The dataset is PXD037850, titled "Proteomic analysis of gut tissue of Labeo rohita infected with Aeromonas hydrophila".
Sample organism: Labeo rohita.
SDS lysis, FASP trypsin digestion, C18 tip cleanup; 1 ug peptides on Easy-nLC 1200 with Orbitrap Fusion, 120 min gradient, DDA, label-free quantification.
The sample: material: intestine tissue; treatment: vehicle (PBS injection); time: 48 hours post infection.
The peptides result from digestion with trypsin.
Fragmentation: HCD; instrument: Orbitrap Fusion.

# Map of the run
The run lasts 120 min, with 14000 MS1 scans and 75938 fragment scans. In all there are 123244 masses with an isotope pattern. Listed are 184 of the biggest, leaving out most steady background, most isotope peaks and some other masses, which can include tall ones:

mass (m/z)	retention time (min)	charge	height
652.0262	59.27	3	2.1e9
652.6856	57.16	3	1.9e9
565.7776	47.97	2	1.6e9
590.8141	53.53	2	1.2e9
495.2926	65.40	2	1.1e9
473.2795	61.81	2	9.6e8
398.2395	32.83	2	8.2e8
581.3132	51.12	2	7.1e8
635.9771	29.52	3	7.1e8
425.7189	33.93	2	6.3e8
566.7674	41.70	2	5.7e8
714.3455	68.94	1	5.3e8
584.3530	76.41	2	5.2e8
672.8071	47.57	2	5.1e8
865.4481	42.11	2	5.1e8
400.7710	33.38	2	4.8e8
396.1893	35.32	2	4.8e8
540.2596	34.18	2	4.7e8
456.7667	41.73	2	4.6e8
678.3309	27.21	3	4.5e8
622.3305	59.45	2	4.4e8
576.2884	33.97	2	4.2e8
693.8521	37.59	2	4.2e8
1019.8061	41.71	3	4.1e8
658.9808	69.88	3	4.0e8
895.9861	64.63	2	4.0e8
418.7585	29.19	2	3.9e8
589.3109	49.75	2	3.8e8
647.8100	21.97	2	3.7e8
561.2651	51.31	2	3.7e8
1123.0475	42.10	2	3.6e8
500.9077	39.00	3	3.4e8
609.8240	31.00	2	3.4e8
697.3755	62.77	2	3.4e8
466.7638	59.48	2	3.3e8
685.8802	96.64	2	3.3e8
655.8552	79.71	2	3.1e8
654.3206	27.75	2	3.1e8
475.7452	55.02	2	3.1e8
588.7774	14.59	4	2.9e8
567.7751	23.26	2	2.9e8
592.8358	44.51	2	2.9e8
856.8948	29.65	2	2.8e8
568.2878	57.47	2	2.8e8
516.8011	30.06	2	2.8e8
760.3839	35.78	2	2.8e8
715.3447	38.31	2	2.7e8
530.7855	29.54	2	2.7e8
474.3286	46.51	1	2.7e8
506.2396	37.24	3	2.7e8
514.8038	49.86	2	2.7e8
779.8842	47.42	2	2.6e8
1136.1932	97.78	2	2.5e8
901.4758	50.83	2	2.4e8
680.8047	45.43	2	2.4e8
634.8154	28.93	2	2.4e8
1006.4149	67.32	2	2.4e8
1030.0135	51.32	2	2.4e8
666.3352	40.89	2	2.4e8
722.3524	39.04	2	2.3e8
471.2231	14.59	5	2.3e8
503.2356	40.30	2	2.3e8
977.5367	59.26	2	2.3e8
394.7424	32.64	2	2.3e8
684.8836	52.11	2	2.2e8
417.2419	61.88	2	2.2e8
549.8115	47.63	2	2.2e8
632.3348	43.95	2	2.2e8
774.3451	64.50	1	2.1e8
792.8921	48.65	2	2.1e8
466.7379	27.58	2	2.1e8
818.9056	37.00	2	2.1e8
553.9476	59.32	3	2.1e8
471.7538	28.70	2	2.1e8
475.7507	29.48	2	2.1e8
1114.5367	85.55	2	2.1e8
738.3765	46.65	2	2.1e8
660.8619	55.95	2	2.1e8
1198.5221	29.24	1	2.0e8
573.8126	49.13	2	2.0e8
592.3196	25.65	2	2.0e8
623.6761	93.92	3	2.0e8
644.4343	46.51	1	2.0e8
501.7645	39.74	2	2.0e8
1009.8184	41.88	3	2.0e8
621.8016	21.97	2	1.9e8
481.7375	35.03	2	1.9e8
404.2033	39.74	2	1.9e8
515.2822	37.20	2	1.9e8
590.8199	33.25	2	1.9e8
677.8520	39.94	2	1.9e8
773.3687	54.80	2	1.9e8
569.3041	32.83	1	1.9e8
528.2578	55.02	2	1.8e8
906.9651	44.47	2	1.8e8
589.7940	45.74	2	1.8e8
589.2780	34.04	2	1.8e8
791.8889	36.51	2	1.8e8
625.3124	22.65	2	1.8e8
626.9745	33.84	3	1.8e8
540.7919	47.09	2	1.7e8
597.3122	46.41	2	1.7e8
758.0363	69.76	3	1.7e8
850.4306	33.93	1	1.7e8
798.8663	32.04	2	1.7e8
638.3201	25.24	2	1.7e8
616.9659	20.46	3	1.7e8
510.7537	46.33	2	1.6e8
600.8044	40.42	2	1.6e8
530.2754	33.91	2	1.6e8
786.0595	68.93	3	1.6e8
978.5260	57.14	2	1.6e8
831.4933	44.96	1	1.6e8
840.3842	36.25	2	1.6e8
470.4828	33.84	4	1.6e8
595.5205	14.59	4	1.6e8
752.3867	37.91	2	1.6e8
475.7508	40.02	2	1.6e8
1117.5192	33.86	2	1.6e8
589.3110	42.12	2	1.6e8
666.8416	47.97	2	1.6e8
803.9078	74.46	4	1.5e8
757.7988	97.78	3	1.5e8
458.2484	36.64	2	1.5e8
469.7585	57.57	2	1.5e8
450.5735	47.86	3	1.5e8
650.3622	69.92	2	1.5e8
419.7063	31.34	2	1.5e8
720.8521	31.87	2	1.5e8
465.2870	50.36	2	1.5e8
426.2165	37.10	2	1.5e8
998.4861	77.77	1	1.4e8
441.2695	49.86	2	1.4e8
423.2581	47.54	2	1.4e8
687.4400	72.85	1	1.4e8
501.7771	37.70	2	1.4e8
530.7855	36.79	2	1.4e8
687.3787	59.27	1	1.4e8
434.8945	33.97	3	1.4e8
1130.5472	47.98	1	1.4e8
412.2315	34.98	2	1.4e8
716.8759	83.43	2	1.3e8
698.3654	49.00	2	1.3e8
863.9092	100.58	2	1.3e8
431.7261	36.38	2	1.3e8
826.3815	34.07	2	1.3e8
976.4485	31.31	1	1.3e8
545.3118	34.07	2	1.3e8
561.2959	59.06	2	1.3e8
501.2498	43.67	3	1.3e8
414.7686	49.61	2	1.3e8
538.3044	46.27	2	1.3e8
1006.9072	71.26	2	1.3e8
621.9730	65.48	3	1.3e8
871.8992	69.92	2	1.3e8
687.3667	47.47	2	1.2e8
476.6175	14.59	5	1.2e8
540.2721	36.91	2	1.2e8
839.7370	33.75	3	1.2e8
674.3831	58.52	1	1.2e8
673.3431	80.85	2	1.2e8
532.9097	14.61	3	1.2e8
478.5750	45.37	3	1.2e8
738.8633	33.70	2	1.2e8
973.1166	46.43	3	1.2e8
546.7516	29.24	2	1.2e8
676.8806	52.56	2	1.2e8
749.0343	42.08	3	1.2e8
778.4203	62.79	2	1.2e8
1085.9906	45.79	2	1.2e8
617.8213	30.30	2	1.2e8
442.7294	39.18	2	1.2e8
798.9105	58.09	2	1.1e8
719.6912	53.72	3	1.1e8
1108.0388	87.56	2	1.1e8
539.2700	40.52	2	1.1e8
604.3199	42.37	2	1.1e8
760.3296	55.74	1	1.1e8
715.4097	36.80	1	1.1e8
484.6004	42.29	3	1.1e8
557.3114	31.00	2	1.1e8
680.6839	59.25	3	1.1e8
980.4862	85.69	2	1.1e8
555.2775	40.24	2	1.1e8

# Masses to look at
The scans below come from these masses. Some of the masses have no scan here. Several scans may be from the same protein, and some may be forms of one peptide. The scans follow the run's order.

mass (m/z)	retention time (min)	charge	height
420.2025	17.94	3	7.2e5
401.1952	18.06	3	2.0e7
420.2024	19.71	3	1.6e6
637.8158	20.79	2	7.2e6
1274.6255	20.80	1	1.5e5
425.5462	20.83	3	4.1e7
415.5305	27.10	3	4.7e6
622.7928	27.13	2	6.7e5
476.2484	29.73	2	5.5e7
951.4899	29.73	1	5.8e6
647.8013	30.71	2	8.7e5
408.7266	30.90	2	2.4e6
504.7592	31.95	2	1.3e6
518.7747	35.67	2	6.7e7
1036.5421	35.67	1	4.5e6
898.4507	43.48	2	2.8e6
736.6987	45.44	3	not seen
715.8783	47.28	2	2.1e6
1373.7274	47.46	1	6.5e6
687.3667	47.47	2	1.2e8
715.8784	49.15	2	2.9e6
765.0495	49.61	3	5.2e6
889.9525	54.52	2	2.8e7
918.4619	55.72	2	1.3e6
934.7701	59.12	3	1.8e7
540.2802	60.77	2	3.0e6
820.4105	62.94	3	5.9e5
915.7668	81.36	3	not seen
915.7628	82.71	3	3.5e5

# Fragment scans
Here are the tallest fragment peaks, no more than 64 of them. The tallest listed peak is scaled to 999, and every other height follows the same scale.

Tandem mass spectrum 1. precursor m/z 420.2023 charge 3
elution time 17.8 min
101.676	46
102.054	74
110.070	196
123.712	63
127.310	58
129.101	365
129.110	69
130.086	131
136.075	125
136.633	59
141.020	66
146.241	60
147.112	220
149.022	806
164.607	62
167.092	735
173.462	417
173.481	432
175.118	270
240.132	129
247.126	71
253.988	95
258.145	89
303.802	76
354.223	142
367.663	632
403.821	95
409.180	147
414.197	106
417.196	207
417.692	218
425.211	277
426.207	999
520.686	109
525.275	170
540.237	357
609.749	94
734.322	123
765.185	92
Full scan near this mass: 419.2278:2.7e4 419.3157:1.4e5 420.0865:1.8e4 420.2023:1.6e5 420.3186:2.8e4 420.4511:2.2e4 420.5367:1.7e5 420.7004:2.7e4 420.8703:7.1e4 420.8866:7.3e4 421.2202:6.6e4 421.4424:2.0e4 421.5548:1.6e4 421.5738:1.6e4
Ion assignments: 175.12 [y1 +R], 425.21 [y3 +YS], 540.24 [y4 +D], 734.32 [y5 +H[Carbamidomethyl]], 367.66 [y5++], 417.20 [y6++ +V], 426.21 [b4], 525.28 [b5 +V], 417.69 [b7++ +H[Carbamidomethyl]D], 409.18 [b4-NH3], 129.11 [a1], 414.20 [precursor-H2O+++], 110.07 [immonium H], 136.08 [immonium Y]
Possible sequences: {"RGPDVH[Carbamidomethyl]DYSR": "likely"}

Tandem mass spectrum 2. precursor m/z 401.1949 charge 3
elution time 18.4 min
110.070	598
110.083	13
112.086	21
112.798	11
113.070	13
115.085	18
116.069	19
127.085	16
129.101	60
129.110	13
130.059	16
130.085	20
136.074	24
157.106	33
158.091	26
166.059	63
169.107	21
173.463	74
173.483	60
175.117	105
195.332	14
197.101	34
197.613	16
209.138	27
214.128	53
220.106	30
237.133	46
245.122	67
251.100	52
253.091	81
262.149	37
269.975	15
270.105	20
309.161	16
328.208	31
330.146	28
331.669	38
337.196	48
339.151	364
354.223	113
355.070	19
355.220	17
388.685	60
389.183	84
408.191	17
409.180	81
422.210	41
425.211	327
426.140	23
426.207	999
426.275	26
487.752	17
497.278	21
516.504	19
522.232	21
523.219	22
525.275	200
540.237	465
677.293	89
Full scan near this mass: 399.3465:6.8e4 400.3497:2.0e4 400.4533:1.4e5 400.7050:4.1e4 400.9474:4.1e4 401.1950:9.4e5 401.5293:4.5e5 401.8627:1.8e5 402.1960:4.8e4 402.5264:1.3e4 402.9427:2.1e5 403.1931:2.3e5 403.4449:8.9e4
Ion assignments: 175.12 [y1 +R], 262.15 [y2 +S], 425.21 [y3 +Y], 540.24 [y4 +D], 677.29 [y5 +H], 339.15 [y5++], 388.69 [y6++ +V], 214.13 [b2 +RG], 426.21 [b4 +PD], 525.28 [b5 +V], 331.67 [b6++ +H], 389.18 [b7++ +D], 157.11 [y1-H2O], 158.09 [y1-NH3], 245.12 [y2-NH3], 522.23 [y4-H2O], 330.15 [y5-H2O++], 197.10 [b2-NH3], 408.19 [b4-H2O], 409.18 [b4-NH3], 129.11 [a1], 497.28 [a5], 209.14 [int VH-CO], 237.13 [int VH], 251.10 [int YS], 253.09 [int HD], 270.11 [int GPD], 110.07 [immonium H], 112.09 [immonium R-NH3], 136.07 [immonium Y]
Possible sequences: {"RGPDVHDYSR": "confident"}

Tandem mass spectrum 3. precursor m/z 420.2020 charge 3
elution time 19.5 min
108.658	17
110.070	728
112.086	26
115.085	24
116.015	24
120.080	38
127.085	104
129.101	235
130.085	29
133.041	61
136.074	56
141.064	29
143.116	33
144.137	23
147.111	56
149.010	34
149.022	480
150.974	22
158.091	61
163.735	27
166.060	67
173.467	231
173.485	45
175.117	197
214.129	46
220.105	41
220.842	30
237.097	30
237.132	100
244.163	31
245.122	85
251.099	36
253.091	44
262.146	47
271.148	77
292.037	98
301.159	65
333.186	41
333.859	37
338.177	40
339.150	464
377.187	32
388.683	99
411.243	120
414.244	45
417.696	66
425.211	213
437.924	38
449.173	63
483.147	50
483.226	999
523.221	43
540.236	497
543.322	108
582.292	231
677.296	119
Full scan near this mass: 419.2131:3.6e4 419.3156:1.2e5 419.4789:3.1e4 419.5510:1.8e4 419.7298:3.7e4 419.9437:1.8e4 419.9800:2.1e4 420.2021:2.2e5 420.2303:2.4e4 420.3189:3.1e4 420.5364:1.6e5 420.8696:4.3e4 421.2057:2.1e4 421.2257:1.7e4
Relative to scan 2, the neutral mass is about 57.02 Da heavier. The peaks in common include scan 2's y1, y2, y3, y4, y5, y5++ and y6++. Moved by the same mass, divided by the ion's charge: scan 2's b2 to 271.15, b4 to 483.23, b5 to 582.29, b7++ to 417.70.
Ion assignments: 175.12 [y1 +R], 262.15 [y2 +S], 425.21 [y3 +Y], 540.24 [y4 +D], 677.30 [y5 +H], 339.15 [y5++], 388.68 [y6++ +V], 214.13 [b1 +[Carbamidomethyl]-R], 271.15 [b2 +G], 483.23 [b4 +PD], 582.29 [b5 +V], 417.70 [b7++ +HD], 158.09 [y1-NH3], 245.12 [y2-NH3], 237.13 [int VH], 251.10 [int YS], 253.09 [int HD], 110.07 [immonium H], 112.09 [immonium R-NH3], 136.07 [immonium Y]
Possible sequences: {"[Carbamidomethyl]-RGPDVHDYSR": "probable"}

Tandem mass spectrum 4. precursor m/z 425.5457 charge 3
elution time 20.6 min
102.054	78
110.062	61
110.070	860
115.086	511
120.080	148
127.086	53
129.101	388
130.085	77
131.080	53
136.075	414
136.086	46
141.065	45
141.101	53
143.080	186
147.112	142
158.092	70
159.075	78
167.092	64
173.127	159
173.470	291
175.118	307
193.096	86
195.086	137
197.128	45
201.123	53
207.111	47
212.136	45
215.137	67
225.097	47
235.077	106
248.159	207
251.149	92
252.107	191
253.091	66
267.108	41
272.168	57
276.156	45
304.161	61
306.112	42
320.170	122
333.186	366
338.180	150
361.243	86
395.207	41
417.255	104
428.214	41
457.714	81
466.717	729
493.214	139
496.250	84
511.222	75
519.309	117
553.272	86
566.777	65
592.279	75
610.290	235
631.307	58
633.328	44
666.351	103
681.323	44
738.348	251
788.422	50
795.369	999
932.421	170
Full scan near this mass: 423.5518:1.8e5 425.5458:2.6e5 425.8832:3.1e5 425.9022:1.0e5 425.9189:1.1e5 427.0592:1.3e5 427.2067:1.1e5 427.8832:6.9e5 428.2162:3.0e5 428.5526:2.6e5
Ion assignments: 175.12 [y1 +R], 333.19 [y3 +GT], 496.25 [y4 +Y], 553.27 [y5 +G], 610.29 [y6 +G], 681.32 [y7 +A], 738.35 [y8 +G], 795.37 [y9 +G], 932.42 [y10 +H], 466.72 [y10++], 566.78 [y12++ +SI], 143.08 [b2 +AA], 158.09 [y1-NH3], 592.28 [y6-H2O], 457.71 [y10-H2O++], 115.09 [a2], 131.08 [int AS-CO], 141.07 [int AS-H2O], 159.08 [int AS], 167.09 [int HG-CO], 173.13 [int SI-CO], 195.09 [int HG], 201.12 [int SI], 251.15 [int IH], 252.11 [int HGG], 320.17 [int SIH-H2O], 338.18 [int SIH], 110.07 [immonium H], 136.08 [immonium Y]
Possible sequences: {"AASIHGGAGGYGTR": "confident"}

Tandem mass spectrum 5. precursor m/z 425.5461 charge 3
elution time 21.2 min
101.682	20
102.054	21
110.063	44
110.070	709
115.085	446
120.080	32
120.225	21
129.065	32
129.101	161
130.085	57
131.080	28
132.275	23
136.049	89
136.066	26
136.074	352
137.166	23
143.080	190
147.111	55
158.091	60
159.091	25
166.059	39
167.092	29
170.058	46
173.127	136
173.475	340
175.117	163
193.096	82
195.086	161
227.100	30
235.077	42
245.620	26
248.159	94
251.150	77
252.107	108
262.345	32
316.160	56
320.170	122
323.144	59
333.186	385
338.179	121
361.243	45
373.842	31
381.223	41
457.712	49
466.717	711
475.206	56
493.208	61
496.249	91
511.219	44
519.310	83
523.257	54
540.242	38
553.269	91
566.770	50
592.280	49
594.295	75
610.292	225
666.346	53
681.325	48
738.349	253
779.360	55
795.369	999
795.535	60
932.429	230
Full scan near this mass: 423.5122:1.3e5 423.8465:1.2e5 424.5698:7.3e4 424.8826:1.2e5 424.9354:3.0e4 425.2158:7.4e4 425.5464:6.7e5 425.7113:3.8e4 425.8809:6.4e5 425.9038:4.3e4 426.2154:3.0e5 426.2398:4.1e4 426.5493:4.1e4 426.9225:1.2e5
Same precursor as scan 4. Shared peaks include that scan's y5, y6, y7, y8, y9, y10, y10++ and y12++.
Ion assignments: 175.12 [y1 +R], 333.19 [y3 +GT], 496.25 [y4 +Y], 553.27 [y5 +G], 610.29 [y6 +G], 681.33 [y7 +A], 738.35 [y8 +G], 795.37 [y9 +G], 932.43 [y10 +H], 466.72 [y10++], 523.26 [y11++ +I], 566.77 [y12++ +S], 143.08 [b2 +AA], 594.30 [b7], 158.09 [y1-NH3], 316.16 [y3-NH3], 592.28 [y6-H2O], 457.71 [y10-H2O++], 115.09 [a2], 129.07 [int GA], 167.09 [int HG-CO], 195.09 [int HG], 251.15 [int IH], 252.11 [int HGG], 320.17 [int SIH-H2O], 323.14 [int HGGA], 338.18 [int SIH], 110.07 [immonium H], 136.07 [immonium Y]
Possible sequences: {"AASIHGGAGGYGTR": "confident"}

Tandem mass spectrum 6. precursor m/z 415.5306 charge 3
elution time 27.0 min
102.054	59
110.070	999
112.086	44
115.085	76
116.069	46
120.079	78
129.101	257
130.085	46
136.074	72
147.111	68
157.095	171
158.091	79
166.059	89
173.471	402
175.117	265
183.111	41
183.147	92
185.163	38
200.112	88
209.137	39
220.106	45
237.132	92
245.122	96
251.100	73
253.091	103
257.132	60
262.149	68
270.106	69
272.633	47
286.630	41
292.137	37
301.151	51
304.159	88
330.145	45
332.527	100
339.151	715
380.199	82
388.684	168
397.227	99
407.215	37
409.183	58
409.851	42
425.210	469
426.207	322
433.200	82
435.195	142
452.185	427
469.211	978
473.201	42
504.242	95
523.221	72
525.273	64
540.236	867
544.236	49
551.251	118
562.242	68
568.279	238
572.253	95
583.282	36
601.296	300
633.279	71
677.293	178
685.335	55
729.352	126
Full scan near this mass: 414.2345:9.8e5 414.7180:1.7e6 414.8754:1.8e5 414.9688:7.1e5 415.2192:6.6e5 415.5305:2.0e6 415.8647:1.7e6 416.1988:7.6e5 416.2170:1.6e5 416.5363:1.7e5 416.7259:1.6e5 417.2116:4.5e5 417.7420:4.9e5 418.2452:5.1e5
Compared with scan 3, the neutral mass is about 14.01 Da lighter. Recurring here: that scan's y1, y2, y3, y4, y5, y5++ and y6++. Shifted by that mass: scan 3's b1 to 200.11, b2 to 257.13, b4 to 469.21, b5 to 568.28.
Ion assignments: 175.12 [y1 +R], 262.15 [y2 +S], 425.21 [y3 +Y], 540.24 [y4 +D], 677.29 [y5 +H], 339.15 [y5++], 388.68 [y6++ +V], 200.11 [b1 +[Carbamyl]-R], 257.13 [b2 +G], 469.21 [b4 +PD], 568.28 [b5 +V], 158.09 [y1-NH3], 245.12 [y2-NH3], 330.15 [y5-H2O++], 452.19 [b4-NH3], 551.25 [b5-NH3], 409.85 [precursor-NH3+++], 209.14 [int VH-CO], 237.13 [int VH], 251.10 [int YS], 253.09 [int HD], 270.11 [int GPD], 110.07 [immonium H], 112.09 [immonium R-NH3], 136.07 [immonium Y]
Possible sequences: {"[Carbamyl]-RGPDVHDYSR": "probable"}

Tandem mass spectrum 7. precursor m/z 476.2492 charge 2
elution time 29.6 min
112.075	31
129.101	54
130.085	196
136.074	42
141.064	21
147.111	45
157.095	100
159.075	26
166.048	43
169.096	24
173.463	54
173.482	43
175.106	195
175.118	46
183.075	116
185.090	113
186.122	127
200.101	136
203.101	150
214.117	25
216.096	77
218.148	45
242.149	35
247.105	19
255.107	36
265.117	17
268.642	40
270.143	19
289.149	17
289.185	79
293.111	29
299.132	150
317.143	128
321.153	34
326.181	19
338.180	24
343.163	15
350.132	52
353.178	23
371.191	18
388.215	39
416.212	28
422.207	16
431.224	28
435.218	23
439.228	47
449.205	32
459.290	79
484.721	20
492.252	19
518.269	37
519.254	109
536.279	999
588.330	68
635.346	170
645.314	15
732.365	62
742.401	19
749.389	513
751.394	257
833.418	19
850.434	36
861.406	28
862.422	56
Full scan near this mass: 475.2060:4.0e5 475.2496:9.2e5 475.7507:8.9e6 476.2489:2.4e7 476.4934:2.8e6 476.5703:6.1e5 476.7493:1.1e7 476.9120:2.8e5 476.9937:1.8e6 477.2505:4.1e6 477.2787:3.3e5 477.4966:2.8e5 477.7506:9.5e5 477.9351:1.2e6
Ion assignments: 175.12 [y1 +R], 338.18 [y2 +Y], 439.23 [y3 +T], 536.28 [y4 +P], 268.64 [y4++], 635.35 [y5 +V], 749.39 [y6 +N], 850.43 [y7 +T], 203.10 [b2 +TT], 317.14 [b3 +N], 416.21 [b4 +V], 321.15 [y2-NH3], 518.27 [y4-H2O], 519.25 [y4-NH3], 732.37 [y6-NH3], 833.42 [y7-NH3], 185.09 [b2-H2O], 299.13 [b3-H2O], 175.11 [a2], 289.15 [a3], 388.22 [a4], 186.12 [int NV-CO], 214.12 [int NV], 216.10 [int TN], 247.11 [int TY-H2O], 265.12 [int TY], 136.07 [immonium Y]
Possible sequences: {"TTNVPTYR": "confident"}
Probably co-isolated: AQYEGIAAK, 2+, precursor 475.75. Ions: 147.11 [y1], 200.10 [b2], 218.15 [y2], 289.19 [y3], 459.29 [y5], 588.33 [y6], 751.39 [y7]

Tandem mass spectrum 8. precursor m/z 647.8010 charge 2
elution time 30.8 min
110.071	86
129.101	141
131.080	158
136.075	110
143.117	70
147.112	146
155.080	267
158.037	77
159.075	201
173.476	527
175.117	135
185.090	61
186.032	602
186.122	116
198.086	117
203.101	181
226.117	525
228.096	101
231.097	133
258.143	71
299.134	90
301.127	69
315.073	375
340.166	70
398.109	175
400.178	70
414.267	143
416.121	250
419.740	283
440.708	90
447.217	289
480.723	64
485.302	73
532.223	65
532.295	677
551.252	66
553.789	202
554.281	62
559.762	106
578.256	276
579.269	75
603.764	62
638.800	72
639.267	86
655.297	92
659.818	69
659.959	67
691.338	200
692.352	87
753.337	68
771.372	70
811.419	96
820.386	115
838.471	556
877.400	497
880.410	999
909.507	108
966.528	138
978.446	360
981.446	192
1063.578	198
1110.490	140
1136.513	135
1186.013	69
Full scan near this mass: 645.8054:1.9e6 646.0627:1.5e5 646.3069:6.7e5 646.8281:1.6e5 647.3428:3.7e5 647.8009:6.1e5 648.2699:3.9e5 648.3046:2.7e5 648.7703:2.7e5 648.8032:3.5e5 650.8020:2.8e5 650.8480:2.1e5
Ion assignments: 147.11 [y1 +K], 447.22 [y4 +GNE], 578.26 [y5 +M], 691.34 [y6 +I], 820.39 [y7 +E], 877.40 [y8 +G], 978.45 [y9 +T], 1136.51 [y11 +GT], 159.08 [b2 +AS], 129.10 [y1-H2O], 258.14 [y2-H2O], 480.72 [y9-H2O++], 559.76 [y11-H2O++], 603.76 [y12-NH3++], 198.09 [b3-H2O], 299.13 [b4-H2O], 400.18 [b5-H2O], 131.08 [a2]
Possible sequences: {"ASGTTGEIMGNEK": "confident"}

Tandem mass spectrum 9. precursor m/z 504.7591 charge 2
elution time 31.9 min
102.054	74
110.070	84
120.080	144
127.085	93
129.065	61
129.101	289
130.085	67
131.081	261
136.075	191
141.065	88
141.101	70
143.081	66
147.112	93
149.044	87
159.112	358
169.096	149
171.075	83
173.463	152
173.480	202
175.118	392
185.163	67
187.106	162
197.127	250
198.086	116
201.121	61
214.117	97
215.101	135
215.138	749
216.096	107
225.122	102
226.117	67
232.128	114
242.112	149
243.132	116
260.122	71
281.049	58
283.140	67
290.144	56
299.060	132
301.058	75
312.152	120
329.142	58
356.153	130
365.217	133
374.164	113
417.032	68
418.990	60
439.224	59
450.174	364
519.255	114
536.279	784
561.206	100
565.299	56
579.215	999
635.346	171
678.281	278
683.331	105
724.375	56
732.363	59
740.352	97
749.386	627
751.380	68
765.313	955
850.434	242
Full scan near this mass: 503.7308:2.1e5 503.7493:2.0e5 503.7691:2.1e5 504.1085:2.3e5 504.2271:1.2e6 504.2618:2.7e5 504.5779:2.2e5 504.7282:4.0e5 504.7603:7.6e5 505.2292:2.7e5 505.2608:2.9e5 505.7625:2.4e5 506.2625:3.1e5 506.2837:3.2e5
Against scan 7, this peptide measures about 57.02 Da heavier. The peaks in common include scan 7's y1, y3, y4, y5, y6 and y7. Moved by the same mass: scan 7's b2 to 260.12, b3 to 374.16.
Ion assignments: 175.12 [y1 +R], 439.22 [y3 +TY], 536.28 [y4 +P], 635.35 [y5 +V], 749.39 [y6 +N], 850.43 [y7 +T], 260.12 [b2 +[Carbamidomethyl]-TT], 374.16 [b3 +N], 519.26 [y4-NH3], 732.36 [y6-NH3], 242.11 [b2-H2O], 356.15 [b3-H2O], 131.08 [a1], 232.13 [a2], 136.08 [immonium Y]
Possible sequences: {"[Carbamidomethyl]-TTNVPTYR": "probable"}

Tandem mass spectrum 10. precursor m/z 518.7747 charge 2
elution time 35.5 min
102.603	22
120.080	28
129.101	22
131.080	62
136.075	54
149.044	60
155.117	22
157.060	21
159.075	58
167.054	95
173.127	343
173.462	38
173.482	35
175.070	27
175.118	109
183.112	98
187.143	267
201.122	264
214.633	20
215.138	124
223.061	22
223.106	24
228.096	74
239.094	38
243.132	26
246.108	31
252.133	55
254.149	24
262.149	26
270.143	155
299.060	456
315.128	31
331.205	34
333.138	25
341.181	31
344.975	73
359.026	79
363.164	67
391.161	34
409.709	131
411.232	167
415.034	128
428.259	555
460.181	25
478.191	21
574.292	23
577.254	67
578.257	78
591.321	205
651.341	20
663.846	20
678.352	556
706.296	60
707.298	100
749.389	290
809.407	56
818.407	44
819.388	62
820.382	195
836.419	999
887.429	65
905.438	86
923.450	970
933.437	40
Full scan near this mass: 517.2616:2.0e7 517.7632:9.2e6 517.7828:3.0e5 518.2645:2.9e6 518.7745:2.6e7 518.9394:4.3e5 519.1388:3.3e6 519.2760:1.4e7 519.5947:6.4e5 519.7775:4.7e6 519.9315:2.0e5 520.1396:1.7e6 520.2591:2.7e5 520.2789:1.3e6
Ion assignments: 175.12 [y1 +R], 331.21 [y3 +GV], 428.26 [y4 +P], 591.32 [y5 +Y], 678.35 [y6 +S], 749.39 [y7 +A], 836.42 [y8 +S], 923.45 [y9 +S], 201.12 [b2 +IS], 411.23 [y4-NH3], 574.29 [y5-NH3], 818.41 [y8-H2O], 819.39 [y8-NH3], 409.71 [y8-H2O++], 905.44 [y9-H2O], 183.11 [b2-H2O], 270.14 [b3-H2O], 341.18 [b4-H2O], 173.13 [a2], 131.08 [int SA-CO], 157.06 [int SS-H2O], 159.08 [int SA], 175.07 [int SS], 228.10 [int SSA-H2O], 246.11 [int SSA], 254.15 [int PGV], 333.14 [int SSAS], 136.08 [immonium Y]
Possible sequences: {"ISSASYPGVR": "confident"}

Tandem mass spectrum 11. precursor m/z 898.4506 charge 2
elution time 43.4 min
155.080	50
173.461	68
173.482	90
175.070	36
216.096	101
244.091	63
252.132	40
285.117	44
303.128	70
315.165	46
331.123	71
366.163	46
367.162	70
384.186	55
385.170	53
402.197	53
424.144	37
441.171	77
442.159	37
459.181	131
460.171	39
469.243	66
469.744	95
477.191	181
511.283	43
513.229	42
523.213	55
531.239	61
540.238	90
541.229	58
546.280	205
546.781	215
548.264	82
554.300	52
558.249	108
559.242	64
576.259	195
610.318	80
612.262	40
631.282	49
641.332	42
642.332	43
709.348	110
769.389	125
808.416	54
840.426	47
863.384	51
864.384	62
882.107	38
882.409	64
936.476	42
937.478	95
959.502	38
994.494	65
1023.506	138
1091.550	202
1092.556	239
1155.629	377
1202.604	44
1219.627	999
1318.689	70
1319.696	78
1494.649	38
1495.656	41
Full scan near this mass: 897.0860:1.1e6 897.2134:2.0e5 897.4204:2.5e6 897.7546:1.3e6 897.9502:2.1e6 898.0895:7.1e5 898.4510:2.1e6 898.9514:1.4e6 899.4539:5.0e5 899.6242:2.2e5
Ion assignments: 709.35 [y6], 808.42 [y7 +V], 936.48 [y8 +Q], 1023.51 [y9 +S], 1219.63 [y11 +PV], 610.32 [y11++], 1318.69 [y12 +V], 175.07 [b2 +SS], 477.19 [b5 +SSQ], 576.26 [b6 +V], 1155.63 [y11-CH4SO], 1202.60 [y11-NH3], 244.09 [b3-H2O], 331.12 [b4-H2O], 459.18 [b5-H2O], 558.25 [b6-H2O], 548.26 [a6], 285.12 [int SSQ-H2O], 303.13 [int SSQ], 315.17 [int SQV], 402.20 [int SSQV], 511.28 [int PVSQV], 937.48 [y8 isotope], 1319.70 [y12 isotope]
Possible sequences: {"SSSSQVPVSQVSQM[Oxidation]SIK via the M+1 peak": "probable"}

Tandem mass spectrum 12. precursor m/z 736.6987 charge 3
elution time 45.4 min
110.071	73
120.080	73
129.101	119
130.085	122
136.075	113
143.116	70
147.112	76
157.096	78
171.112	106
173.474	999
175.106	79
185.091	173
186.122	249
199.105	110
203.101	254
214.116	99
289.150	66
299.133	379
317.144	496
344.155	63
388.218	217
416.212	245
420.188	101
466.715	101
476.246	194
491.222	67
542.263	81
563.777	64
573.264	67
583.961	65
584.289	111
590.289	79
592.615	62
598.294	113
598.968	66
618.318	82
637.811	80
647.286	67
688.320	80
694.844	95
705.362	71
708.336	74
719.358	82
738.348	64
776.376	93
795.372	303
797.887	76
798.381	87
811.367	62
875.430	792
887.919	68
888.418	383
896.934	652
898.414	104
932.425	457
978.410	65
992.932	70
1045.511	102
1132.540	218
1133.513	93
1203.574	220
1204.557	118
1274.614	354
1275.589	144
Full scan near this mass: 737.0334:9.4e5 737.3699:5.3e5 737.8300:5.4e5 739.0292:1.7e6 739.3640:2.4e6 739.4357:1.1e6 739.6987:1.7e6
Ion assignments: 738.35 [y8], 795.37 [y9 +G], 932.43 [y10 +H], 466.72 [y10++], 1045.51 [y11 +I], 1132.54 [y12 +S], 1203.57 [y13 +A], 1274.61 [y14 +A], 637.81 [y14++], 203.10 [b2 +TT], 317.14 [b3 +N], 416.21 [b4 +V], 185.09 [b2-H2O], 299.13 [b3-H2O], 175.11 [a2], 289.15 [a3], 388.22 [a4], 110.07 [immonium H], 136.08 [immonium Y]
Possible sequences: {"TTNVPTYRAASIHGGAGGYGTR via the M+1 peak": "probable"}

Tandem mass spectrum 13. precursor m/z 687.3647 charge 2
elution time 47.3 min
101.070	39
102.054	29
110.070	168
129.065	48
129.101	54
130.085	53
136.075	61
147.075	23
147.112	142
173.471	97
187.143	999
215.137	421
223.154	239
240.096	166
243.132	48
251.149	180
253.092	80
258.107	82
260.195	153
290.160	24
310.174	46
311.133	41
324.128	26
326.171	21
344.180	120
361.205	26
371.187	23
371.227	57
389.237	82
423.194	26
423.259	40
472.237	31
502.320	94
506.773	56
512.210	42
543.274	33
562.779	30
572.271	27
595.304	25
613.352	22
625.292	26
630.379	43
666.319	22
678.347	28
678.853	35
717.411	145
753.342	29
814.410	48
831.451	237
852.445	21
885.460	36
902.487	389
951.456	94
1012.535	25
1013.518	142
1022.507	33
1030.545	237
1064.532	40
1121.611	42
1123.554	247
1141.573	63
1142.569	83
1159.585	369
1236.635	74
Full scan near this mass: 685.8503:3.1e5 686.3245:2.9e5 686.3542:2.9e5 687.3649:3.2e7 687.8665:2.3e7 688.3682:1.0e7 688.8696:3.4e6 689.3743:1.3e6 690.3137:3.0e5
Ion assignments: 147.11 [y1 +K], 260.20 [y2 +L], 389.24 [y3 +E], 502.32 [y4 +L], 630.38 [y5 +Q], 717.41 [y6 +S], 831.45 [y7 +N], 902.49 [y8 +A], 1030.55 [y9 +Q], 1159.59 [y10 +E], 215.14 [b2 +TL], 344.18 [b3 +E], 472.24 [b4 +Q], 543.27 [b5 +A], 129.10 [y1-H2O], 130.09 [y1-NH3], 371.23 [y3-H2O], 613.35 [y5-NH3], 885.46 [y8-NH3], 1012.54 [y9-H2O], 1013.52 [y9-NH3], 506.77 [y9-H2O++], 1141.57 [y10-H2O], 1142.57 [y10-NH3], 326.17 [b3-H2O], 187.14 [a2], 678.85 [precursor-NH3++], 240.10 [int EQ-H2O], 243.13 [int LE], 258.11 [int EQ], 101.07 [immonium Q], 102.05 [immonium E]
Possible sequences: {"TLEQANSQLELK": "confident"}
Probably co-isolated: HDAVVTAQEYLK, 2+, precursor 687.36. Ions: 253.09 [b2], 324.13 [b3], 423.19 [b4], 423.26 [y3], 852.45 [y7], 1121.61 [y10], 1236.64 [y11]

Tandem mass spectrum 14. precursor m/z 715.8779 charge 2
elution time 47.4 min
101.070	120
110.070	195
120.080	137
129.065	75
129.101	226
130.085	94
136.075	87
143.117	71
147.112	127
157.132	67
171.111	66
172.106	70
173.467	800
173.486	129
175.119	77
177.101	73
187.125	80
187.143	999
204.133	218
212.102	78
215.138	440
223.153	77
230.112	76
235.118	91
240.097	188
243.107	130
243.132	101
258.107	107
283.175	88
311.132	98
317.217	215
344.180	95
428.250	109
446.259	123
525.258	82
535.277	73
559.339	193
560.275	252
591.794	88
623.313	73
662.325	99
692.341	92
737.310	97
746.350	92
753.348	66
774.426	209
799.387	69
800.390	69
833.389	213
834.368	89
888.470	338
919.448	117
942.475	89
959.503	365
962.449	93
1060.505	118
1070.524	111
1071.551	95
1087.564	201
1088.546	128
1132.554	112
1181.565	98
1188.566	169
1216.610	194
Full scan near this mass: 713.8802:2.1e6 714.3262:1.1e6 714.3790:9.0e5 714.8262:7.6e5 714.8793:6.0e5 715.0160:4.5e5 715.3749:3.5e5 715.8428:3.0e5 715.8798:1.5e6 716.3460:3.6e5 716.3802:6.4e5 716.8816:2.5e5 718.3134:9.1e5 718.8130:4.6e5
Ion assignments: 147.11 [y1 +K], 446.26 [y3 +E[Carbamidomethyl]L], 559.34 [y4 +L], 774.43 [y6 +SQ], 888.47 [y7 +N], 959.50 [y8 +A], 1087.56 [y9 +Q], 1216.61 [y10 +E], 215.14 [b2 +TL], 344.18 [b3 +E], 129.10 [y1-H2O], 130.09 [y1-NH3], 428.25 [y3-H2O], 942.48 [y8-NH3], 1070.52 [y9-NH3], 535.28 [y9-H2O++], 525.26 [b5-H2O], 187.14 [a2], 101.07 [immonium Q]
Possible sequences: {"TLEQANSQLE[Carbamidomethyl]LK": "unlikely"}

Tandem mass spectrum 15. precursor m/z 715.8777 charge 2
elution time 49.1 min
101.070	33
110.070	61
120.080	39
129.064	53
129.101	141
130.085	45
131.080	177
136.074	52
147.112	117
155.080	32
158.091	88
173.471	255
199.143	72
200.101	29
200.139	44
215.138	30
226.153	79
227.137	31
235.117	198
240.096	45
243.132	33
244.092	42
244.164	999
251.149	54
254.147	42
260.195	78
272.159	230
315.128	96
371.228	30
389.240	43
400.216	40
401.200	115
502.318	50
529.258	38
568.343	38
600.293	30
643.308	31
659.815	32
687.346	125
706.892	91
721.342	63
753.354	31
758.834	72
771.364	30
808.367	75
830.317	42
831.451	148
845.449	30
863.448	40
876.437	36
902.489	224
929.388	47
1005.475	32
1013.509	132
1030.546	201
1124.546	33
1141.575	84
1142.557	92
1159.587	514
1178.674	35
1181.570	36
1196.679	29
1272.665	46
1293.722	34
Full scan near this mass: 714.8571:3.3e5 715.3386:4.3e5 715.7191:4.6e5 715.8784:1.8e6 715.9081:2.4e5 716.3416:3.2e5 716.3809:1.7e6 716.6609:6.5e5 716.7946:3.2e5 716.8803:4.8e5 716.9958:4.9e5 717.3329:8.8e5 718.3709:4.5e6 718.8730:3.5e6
Against scan 13, this peptide measures about 57.03 Da heavier. The peaks in common include that scan's y1, y2, y3, y4, y7, y8, y9 and y10. Shifted by that mass: that scan's b2 to 272.16, b3 to 401.20, b4 to 529.26, b5 to 600.29.
Ion assignments: 147.11 [y1 +K], 260.20 [y2 +L], 389.24 [y3 +E], 502.32 [y4 +L], 831.45 [y7 +NSQ], 902.49 [y8 +A], 1030.55 [y9 +Q], 1159.59 [y10 +E], 1272.67 [y11 +L], 272.16 [b2 +[Carbamidomethyl]-TL], 401.20 [b3 +E], 529.26 [b4 +Q], 600.29 [b5 +A], 129.10 [y1-H2O], 130.09 [y1-NH3], 371.23 [y3-H2O], 1141.58 [y10-H2O], 1142.56 [y10-NH3], 254.15 [b2-H2O], 131.08 [a1], 244.16 [a2], 200.10 [int QA], 215.14 [int LE-CO], 243.13 [int LE], 101.07 [immonium Q]
Possible sequences: {"[Carbamidomethyl]-TLEQANSQLELK": "possible"}

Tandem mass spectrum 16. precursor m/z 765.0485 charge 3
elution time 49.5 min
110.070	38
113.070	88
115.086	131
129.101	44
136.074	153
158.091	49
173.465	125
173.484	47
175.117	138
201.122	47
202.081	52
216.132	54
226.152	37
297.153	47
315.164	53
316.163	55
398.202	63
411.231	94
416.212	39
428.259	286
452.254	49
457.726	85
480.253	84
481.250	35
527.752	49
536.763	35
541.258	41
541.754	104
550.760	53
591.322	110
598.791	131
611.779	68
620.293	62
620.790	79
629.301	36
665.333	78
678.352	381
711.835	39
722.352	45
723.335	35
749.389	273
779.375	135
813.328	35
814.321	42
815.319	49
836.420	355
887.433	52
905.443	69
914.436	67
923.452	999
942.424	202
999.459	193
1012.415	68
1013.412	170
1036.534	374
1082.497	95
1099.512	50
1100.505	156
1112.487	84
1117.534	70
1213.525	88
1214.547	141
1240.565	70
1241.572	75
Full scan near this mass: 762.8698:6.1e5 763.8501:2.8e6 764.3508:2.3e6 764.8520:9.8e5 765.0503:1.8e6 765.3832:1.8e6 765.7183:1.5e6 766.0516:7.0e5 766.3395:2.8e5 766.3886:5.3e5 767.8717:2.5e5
Ion assignments: 175.12 [y1 +R], 428.26 [y4 +PGV], 591.32 [y5 +Y], 678.35 [y6 +S], 749.39 [y7 +A], 836.42 [y8 +S], 923.45 [y9 +S], 1036.53 [y10 +I], 480.25 [b5], 665.33 [b8 +GGA], 722.35 [b9 +G], 779.38 [b10 +G], 999.46 [b12 +YG], 1100.51 [b13 +T], 550.76 [b13++], 158.09 [y1-NH3], 411.23 [y4-NH3], 905.44 [y9-H2O], 1082.50 [b13-H2O], 541.75 [b13-H2O++], 620.29 [b14-NH3++], 115.09 [a2], 201.12 [int SI], 110.07 [immonium H], 136.07 [immonium Y], 620.79 [b14-NH3++ isotope]
Possible sequences: {"AASIHGGAGGYGTRISSASYPGVR via the M+1 peak": "probable"}

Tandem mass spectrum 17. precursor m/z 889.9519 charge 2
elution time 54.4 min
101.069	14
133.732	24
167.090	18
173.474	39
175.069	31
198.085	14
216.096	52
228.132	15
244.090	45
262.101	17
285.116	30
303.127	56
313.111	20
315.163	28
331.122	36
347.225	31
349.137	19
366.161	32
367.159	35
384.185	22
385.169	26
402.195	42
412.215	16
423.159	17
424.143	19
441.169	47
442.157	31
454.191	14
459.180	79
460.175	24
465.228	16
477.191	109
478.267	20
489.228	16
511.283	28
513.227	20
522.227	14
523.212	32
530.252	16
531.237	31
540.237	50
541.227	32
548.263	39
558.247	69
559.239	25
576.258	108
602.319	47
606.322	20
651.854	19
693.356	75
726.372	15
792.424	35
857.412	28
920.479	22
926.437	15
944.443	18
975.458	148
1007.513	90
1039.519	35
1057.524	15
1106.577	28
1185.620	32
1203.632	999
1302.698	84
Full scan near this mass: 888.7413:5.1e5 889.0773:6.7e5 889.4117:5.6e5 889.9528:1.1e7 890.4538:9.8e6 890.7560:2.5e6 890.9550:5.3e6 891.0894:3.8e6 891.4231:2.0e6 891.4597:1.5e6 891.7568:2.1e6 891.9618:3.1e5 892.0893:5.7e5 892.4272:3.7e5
Ion assignments: 347.23 [y3 +SIK], 478.27 [y4 +M], 606.32 [y5 +Q], 693.36 [y6 +S], 792.42 [y7 +V], 920.48 [y8 +Q], 1007.51 [y9 +S], 1106.58 [y10 +V], 1203.63 [y11 +P], 602.32 [y11++], 1302.70 [y12 +V], 651.85 [y12++], 175.07 [b2 +SS], 262.10 [b3 +S], 349.14 [b4 +S], 477.19 [b5 +Q], 576.26 [b6 +V], 1185.62 [y11-H2O], 244.09 [b3-H2O], 331.12 [b4-H2O], 459.18 [b5-H2O], 558.25 [b6-H2O], 548.26 [a6], 198.09 [int SQ-H2O], 216.10 [int SQ], 228.13 [int QV], 285.12 [int SSQ-H2O], 303.13 [int SSQ], 315.16 [int SQV], 402.20 [int SSQV], 412.22 [int SQVP], 511.28 [int PVSQV], 101.07 [immonium Q]
Possible sequences: {"SSSSQVPVSQVSQMSIK": "confident"}

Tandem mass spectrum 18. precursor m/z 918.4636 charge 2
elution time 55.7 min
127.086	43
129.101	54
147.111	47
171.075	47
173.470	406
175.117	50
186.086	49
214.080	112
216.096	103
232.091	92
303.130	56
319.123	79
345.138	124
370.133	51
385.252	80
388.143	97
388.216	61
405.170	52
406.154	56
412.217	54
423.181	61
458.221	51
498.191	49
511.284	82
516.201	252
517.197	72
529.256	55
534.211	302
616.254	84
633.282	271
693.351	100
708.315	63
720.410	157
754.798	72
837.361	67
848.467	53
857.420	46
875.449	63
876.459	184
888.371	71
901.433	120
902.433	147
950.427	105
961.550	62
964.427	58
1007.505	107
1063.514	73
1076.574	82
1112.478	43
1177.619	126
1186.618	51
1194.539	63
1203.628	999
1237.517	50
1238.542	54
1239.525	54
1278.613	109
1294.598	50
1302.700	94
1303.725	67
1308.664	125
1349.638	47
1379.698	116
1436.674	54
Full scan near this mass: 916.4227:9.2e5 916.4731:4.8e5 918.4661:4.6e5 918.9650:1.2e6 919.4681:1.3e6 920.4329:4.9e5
Relative to scan 17, the neutral mass is about 57.02 Da heavier. Recurring here: that scan's y6, y9, y11 and y12. Moved by the same mass: that scan's b2 to 232.09, b3 to 319.12, b4 to 406.15, b5 to 534.21, b6 to 633.28.
Ion assignments: 147.11 [y1 +K], 693.35 [y6], 1007.51 [y9 +SQV], 1203.63 [y11 +PV], 1302.70 [y12 +V], 232.09 [b2 +[Carbamidomethyl]-SS], 319.12 [b3 +S], 406.15 [b4 +S], 534.21 [b5 +Q], 633.28 [b6 +V], 129.10 [y1-H2O], 1186.62 [y11-NH3], 214.08 [b2-H2O], 388.14 [b4-H2O], 516.20 [b5-H2O], 616.25 [b6-NH3], 216.10 [int SQ], 303.13 [int SSQ], 412.22 [int SQVP], 511.28 [int PVSQV]
Possible sequences: {"[Carbamidomethyl]-SSSSQVPVSQVSQMSIK": "likely"}

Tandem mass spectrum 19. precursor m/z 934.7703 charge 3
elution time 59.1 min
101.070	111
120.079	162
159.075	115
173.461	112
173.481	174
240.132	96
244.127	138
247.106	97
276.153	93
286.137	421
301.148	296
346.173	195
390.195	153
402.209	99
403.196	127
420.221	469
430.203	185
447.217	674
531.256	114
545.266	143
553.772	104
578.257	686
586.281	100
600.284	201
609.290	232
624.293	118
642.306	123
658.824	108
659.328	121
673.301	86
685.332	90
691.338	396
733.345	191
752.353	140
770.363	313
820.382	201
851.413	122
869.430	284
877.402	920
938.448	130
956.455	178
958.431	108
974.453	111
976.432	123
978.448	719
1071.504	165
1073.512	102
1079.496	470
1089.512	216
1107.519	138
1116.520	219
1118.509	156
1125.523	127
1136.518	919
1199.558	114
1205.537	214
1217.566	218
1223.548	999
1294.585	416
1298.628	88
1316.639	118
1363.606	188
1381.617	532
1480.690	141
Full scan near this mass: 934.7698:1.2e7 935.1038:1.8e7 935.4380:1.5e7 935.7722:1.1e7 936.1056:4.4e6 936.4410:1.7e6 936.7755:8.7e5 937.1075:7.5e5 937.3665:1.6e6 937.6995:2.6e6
Ion assignments: no assignments
Possible sequences: not identified

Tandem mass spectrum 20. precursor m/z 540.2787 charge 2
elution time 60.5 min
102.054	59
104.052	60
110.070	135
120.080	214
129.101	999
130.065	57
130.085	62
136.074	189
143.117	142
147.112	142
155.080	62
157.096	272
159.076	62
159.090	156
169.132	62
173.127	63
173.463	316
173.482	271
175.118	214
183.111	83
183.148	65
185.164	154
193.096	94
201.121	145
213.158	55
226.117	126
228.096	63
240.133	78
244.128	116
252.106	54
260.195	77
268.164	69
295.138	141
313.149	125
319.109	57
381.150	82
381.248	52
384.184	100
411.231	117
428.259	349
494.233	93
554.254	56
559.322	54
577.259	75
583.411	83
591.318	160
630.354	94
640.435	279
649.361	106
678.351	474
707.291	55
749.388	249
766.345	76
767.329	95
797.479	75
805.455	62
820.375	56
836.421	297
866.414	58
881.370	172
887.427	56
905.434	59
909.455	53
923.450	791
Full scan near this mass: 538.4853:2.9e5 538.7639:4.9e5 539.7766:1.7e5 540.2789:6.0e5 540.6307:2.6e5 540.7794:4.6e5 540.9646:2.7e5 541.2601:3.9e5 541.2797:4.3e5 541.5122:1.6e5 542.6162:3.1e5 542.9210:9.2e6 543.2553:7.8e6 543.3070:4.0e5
Compared with scan 10, the neutral mass is about 43.01 Da heavier. The peaks in common include that scan's y1, y4, y5, y6, y7, y8 and y9. Shifted by that mass: scan 10's b2 to 244.13.
Ion assignments: 175.12 [y1 +R], 428.26 [y4 +PGV], 591.32 [y5 +Y], 678.35 [y6 +S], 749.39 [y7 +A], 836.42 [y8 +S], 923.45 [y9 +S], 157.10 [b1 +[Carbamyl]-I], 244.13 [b2 +S], 905.43 [b9], 411.23 [y4-NH3], 226.12 [b2-H2O], 313.15 [b3-H2O], 384.18 [b4-H2O], 887.43 [b9-H2O], 129.10 [a1], 155.08 [int PG], 159.08 [int SA], 136.07 [immonium Y]
Possible sequences: {"[Carbamyl]-ISSASYPGVR": "probable"}

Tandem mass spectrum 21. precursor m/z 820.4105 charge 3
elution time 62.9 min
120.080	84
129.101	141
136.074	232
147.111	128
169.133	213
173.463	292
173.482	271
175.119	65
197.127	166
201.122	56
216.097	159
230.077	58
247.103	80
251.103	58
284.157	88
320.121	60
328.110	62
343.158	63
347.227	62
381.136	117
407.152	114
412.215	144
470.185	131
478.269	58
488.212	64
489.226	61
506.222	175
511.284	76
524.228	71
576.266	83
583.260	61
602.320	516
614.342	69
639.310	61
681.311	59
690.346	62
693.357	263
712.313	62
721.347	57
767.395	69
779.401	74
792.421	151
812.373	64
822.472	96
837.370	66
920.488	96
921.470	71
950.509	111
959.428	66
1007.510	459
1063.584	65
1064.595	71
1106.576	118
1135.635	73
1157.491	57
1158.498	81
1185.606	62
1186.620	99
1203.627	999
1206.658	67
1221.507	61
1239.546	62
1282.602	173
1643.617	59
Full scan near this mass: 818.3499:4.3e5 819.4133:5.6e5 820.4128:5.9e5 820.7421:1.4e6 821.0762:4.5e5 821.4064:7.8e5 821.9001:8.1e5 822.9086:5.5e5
Relative to scan 17, this peptide measures about 680.32 Da heavier. Shared peaks include scan 17's y4, y6, y7, y8, y9, y10, y11 and y11++. Shifted by that mass: that scan's b5 to 1157.49 (b11 here).
Ion assignments: 147.11 [y1 +K], 347.23 [y3 +SI], 478.27 [y4 +M], 693.36 [y6 +SQ], 792.42 [y7 +V], 920.49 [y8 +Q], 1007.51 [y9 +S], 1106.58 [y10 +V], 1203.63 [y11 +P], 602.32 [y11++], 524.23 [b5], 1157.49 [b11], 129.10 [y1-H2O], 1185.61 [y11-H2O], 1186.62 [y11-NH3], 320.12 [b3-H2O], 407.15 [b4-H2O], 506.22 [b5-H2O], 837.37 [b8-NH3], 1239.55 [b12-NH3], 169.13 [int VP-CO], 197.13 [int VP], 201.12 [int SI], 216.10 [int SQ], 251.10 [int SY], 284.16 [int PVS], 412.22 [int PVSQ], 511.28 [int PVSQV], 136.07 [immonium Y], 1158.50 [b11 isotope]
Possible sequences: {"SSYSVRSSSSQ[Deamidated]VPVSQVSQMSIK": "probable"}

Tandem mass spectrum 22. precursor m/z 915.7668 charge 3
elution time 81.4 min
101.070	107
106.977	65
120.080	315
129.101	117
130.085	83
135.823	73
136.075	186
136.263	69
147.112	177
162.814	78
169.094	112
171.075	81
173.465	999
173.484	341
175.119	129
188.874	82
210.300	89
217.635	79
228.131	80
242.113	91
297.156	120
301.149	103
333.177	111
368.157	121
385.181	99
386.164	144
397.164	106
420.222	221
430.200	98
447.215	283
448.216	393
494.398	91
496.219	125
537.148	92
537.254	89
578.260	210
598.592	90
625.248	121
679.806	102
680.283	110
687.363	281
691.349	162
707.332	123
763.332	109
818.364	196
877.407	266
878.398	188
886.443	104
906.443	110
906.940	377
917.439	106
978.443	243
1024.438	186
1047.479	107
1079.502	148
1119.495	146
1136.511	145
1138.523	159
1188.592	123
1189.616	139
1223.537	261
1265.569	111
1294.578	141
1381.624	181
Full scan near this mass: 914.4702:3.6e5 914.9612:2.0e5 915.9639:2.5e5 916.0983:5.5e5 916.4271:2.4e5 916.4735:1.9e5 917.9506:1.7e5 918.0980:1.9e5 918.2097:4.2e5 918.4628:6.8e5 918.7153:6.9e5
Against scan 8, this peptide measures about 1450.69 Da heavier. Shared peaks include scan 8's y1, y4, y5, y6, y8, y9 and y11.
Ion assignments: 147.11 [y1 +K], 447.22 [y4 +GNE], 578.26 [y5 +M], 691.35 [y6 +I], 877.41 [y8 +GE], 978.44 [y9 +T], 1079.50 [y10 +T], 1136.51 [y11 +G], 1223.54 [y12 +S], 1294.58 [y13 +A], 1381.62 [y14 +S], 301.15 [b4], 448.22 [b5 +F], 763.33 [b8 +PSM], 1024.44 [b11 +SSS], 1265.57 [b13 +IQ], 129.10 [y1-H2O], 130.09 [y1-NH3], 430.20 [y4-NH3], 1119.50 [b12-H2O], 420.22 [a5], 101.07 [immonium Q], 120.08 [immonium F]
Possible sequences: {"SGVGFPSMSSSIQVSASGTTGEIMGNEK": "confident"}

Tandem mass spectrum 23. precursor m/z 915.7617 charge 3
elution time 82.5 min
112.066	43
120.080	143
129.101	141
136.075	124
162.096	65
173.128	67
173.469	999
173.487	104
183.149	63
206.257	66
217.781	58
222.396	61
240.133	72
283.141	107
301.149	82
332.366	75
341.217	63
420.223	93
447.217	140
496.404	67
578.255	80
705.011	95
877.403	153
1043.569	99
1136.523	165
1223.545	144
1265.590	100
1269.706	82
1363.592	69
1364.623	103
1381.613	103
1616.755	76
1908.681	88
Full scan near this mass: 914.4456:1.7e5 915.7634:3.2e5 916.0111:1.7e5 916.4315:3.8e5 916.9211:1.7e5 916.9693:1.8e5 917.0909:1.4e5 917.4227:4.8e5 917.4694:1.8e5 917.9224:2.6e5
Same precursor as scan 22. Shared peaks include scan 22's b4, b13, y4, y5, y8, y11, y12 and y14.
Ion assignments: 447.22 [y4], 578.26 [y5 +M], 877.40 [y8 +GEI], 1136.52 [y11 +GTT], 1223.55 [y12 +S], 1381.61 [y14 +SA], 301.15 [b4], 1265.59 [b13], 129.10 [y1-H2O], 1363.59 [y14-H2O], 1364.62 [y14-NH3], 283.14 [b4-H2O], 341.22 [int IQV], 120.08 [immonium F]
Possible sequences: {"SGVGFPSMSSSIQVSASGTTGEIMGNEK": "probable"}

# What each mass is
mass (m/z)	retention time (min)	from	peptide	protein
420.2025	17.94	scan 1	RGPDVH[Carbamidomethyl]DYSR (uncertain)	Type I cytoskeletal 18 (A0A498L7I0), if the peptide is right
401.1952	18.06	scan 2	RGPDVHDYSR	Type I cytoskeletal 18 (A0A498L7I0)
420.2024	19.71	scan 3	[Carbamidomethyl]-RGPDVHDYSR	Type I cytoskeletal 18 (A0A498L7I0)
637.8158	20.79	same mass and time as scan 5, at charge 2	AASIHGGAGGYGTR	Type I cytoskeletal 18 (A0A498L7I0)
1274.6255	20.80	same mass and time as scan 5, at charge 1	AASIHGGAGGYGTR	Type I cytoskeletal 18 (A0A498L7I0)
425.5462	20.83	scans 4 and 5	AASIHGGAGGYGTR	Type I cytoskeletal 18 (A0A498L7I0)
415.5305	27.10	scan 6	[Carbamyl]-RGPDVHDYSR	Type I cytoskeletal 18 (A0A498L7I0)
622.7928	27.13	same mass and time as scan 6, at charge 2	[Carbamyl]-RGPDVHDYSR	Type I cytoskeletal 18 (A0A498L7I0)
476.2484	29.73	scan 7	TTNVPTYR	Type I cytoskeletal 18 (A0A498L7I0)
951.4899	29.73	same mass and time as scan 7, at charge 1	TTNVPTYR	Type I cytoskeletal 18 (A0A498L7I0)
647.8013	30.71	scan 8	ASGTTGEIMGNEK	Type I cytoskeletal 18 (A0A498L7I0)
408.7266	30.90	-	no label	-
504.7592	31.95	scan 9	[Carbamidomethyl]-TTNVPTYR	Type I cytoskeletal 18 (A0A498L7I0)
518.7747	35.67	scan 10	ISSASYPGVR	Type I cytoskeletal 18 (A0A498L7I0)
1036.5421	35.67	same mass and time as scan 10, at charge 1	ISSASYPGVR	Type I cytoskeletal 18 (A0A498L7I0)
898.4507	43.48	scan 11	SSSSQVPVSQVSQM[Oxidation]SIK via the M+1 peak	Type I cytoskeletal 18 (A0A498L7I0)
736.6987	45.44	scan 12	TTNVPTYRAASIHGGAGGYGTR via the M+1 peak	Type I cytoskeletal 18 (A0A498L7I0)
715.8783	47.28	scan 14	TLEQANSQLE[Carbamidomethyl]LK (only a guess)	Type I cytoskeletal 18 (A0A498L7I0), if the peptide is right
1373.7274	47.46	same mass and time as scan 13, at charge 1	TLEQANSQLELK	Type I cytoskeletal 18 (A0A498L7I0)
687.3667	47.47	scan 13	TLEQANSQLELK	Type I cytoskeletal 18 (A0A498L7I0)
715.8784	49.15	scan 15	[Carbamidomethyl]-TLEQANSQLELK (uncertain)	Type I cytoskeletal 18 (A0A498L7I0), if the peptide is right
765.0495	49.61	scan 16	AASIHGGAGGYGTRISSASYPGVR via the M+1 peak	Type I cytoskeletal 18 (A0A498L7I0)
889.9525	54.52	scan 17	SSSSQVPVSQVSQMSIK	Type I cytoskeletal 18 (A0A498L7I0)
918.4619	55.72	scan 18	[Carbamidomethyl]-SSSSQVPVSQVSQMSIK (uncertain)	Type I cytoskeletal 18 (A0A498L7I0), if the peptide is right
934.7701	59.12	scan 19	no label	-
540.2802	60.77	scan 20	[Carbamyl]-ISSASYPGVR	Type I cytoskeletal 18 (A0A498L7I0)
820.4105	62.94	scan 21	SSYSVRSSSSQ[Deamidated]VPVSQVSQMSIK	Type I cytoskeletal 18 (A0A498L7I0)
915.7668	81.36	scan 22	SGVGFPSMSSSIQVSASGTTGEIMGNEK	Type I cytoskeletal 18 (A0A498L7I0)
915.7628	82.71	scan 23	SGVGFPSMSSSIQVSASGTTGEIMGNEK	Type I cytoskeletal 18 (A0A498L7I0)

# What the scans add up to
- Scans 2, 3, 4, 5, 6, 7, 8, 9, 10, 11, 12, 13, 16, 17, 20, 21, 22 and 23: 11 peptides of Type I cytoskeletal 18 (ROHU_030168, A0A498L7I0). These scans cover residues 5-27, 29-88, 107-118 and 126-135 of its 434 residues. Scans 1, 14, 15 and 18 may belong here too.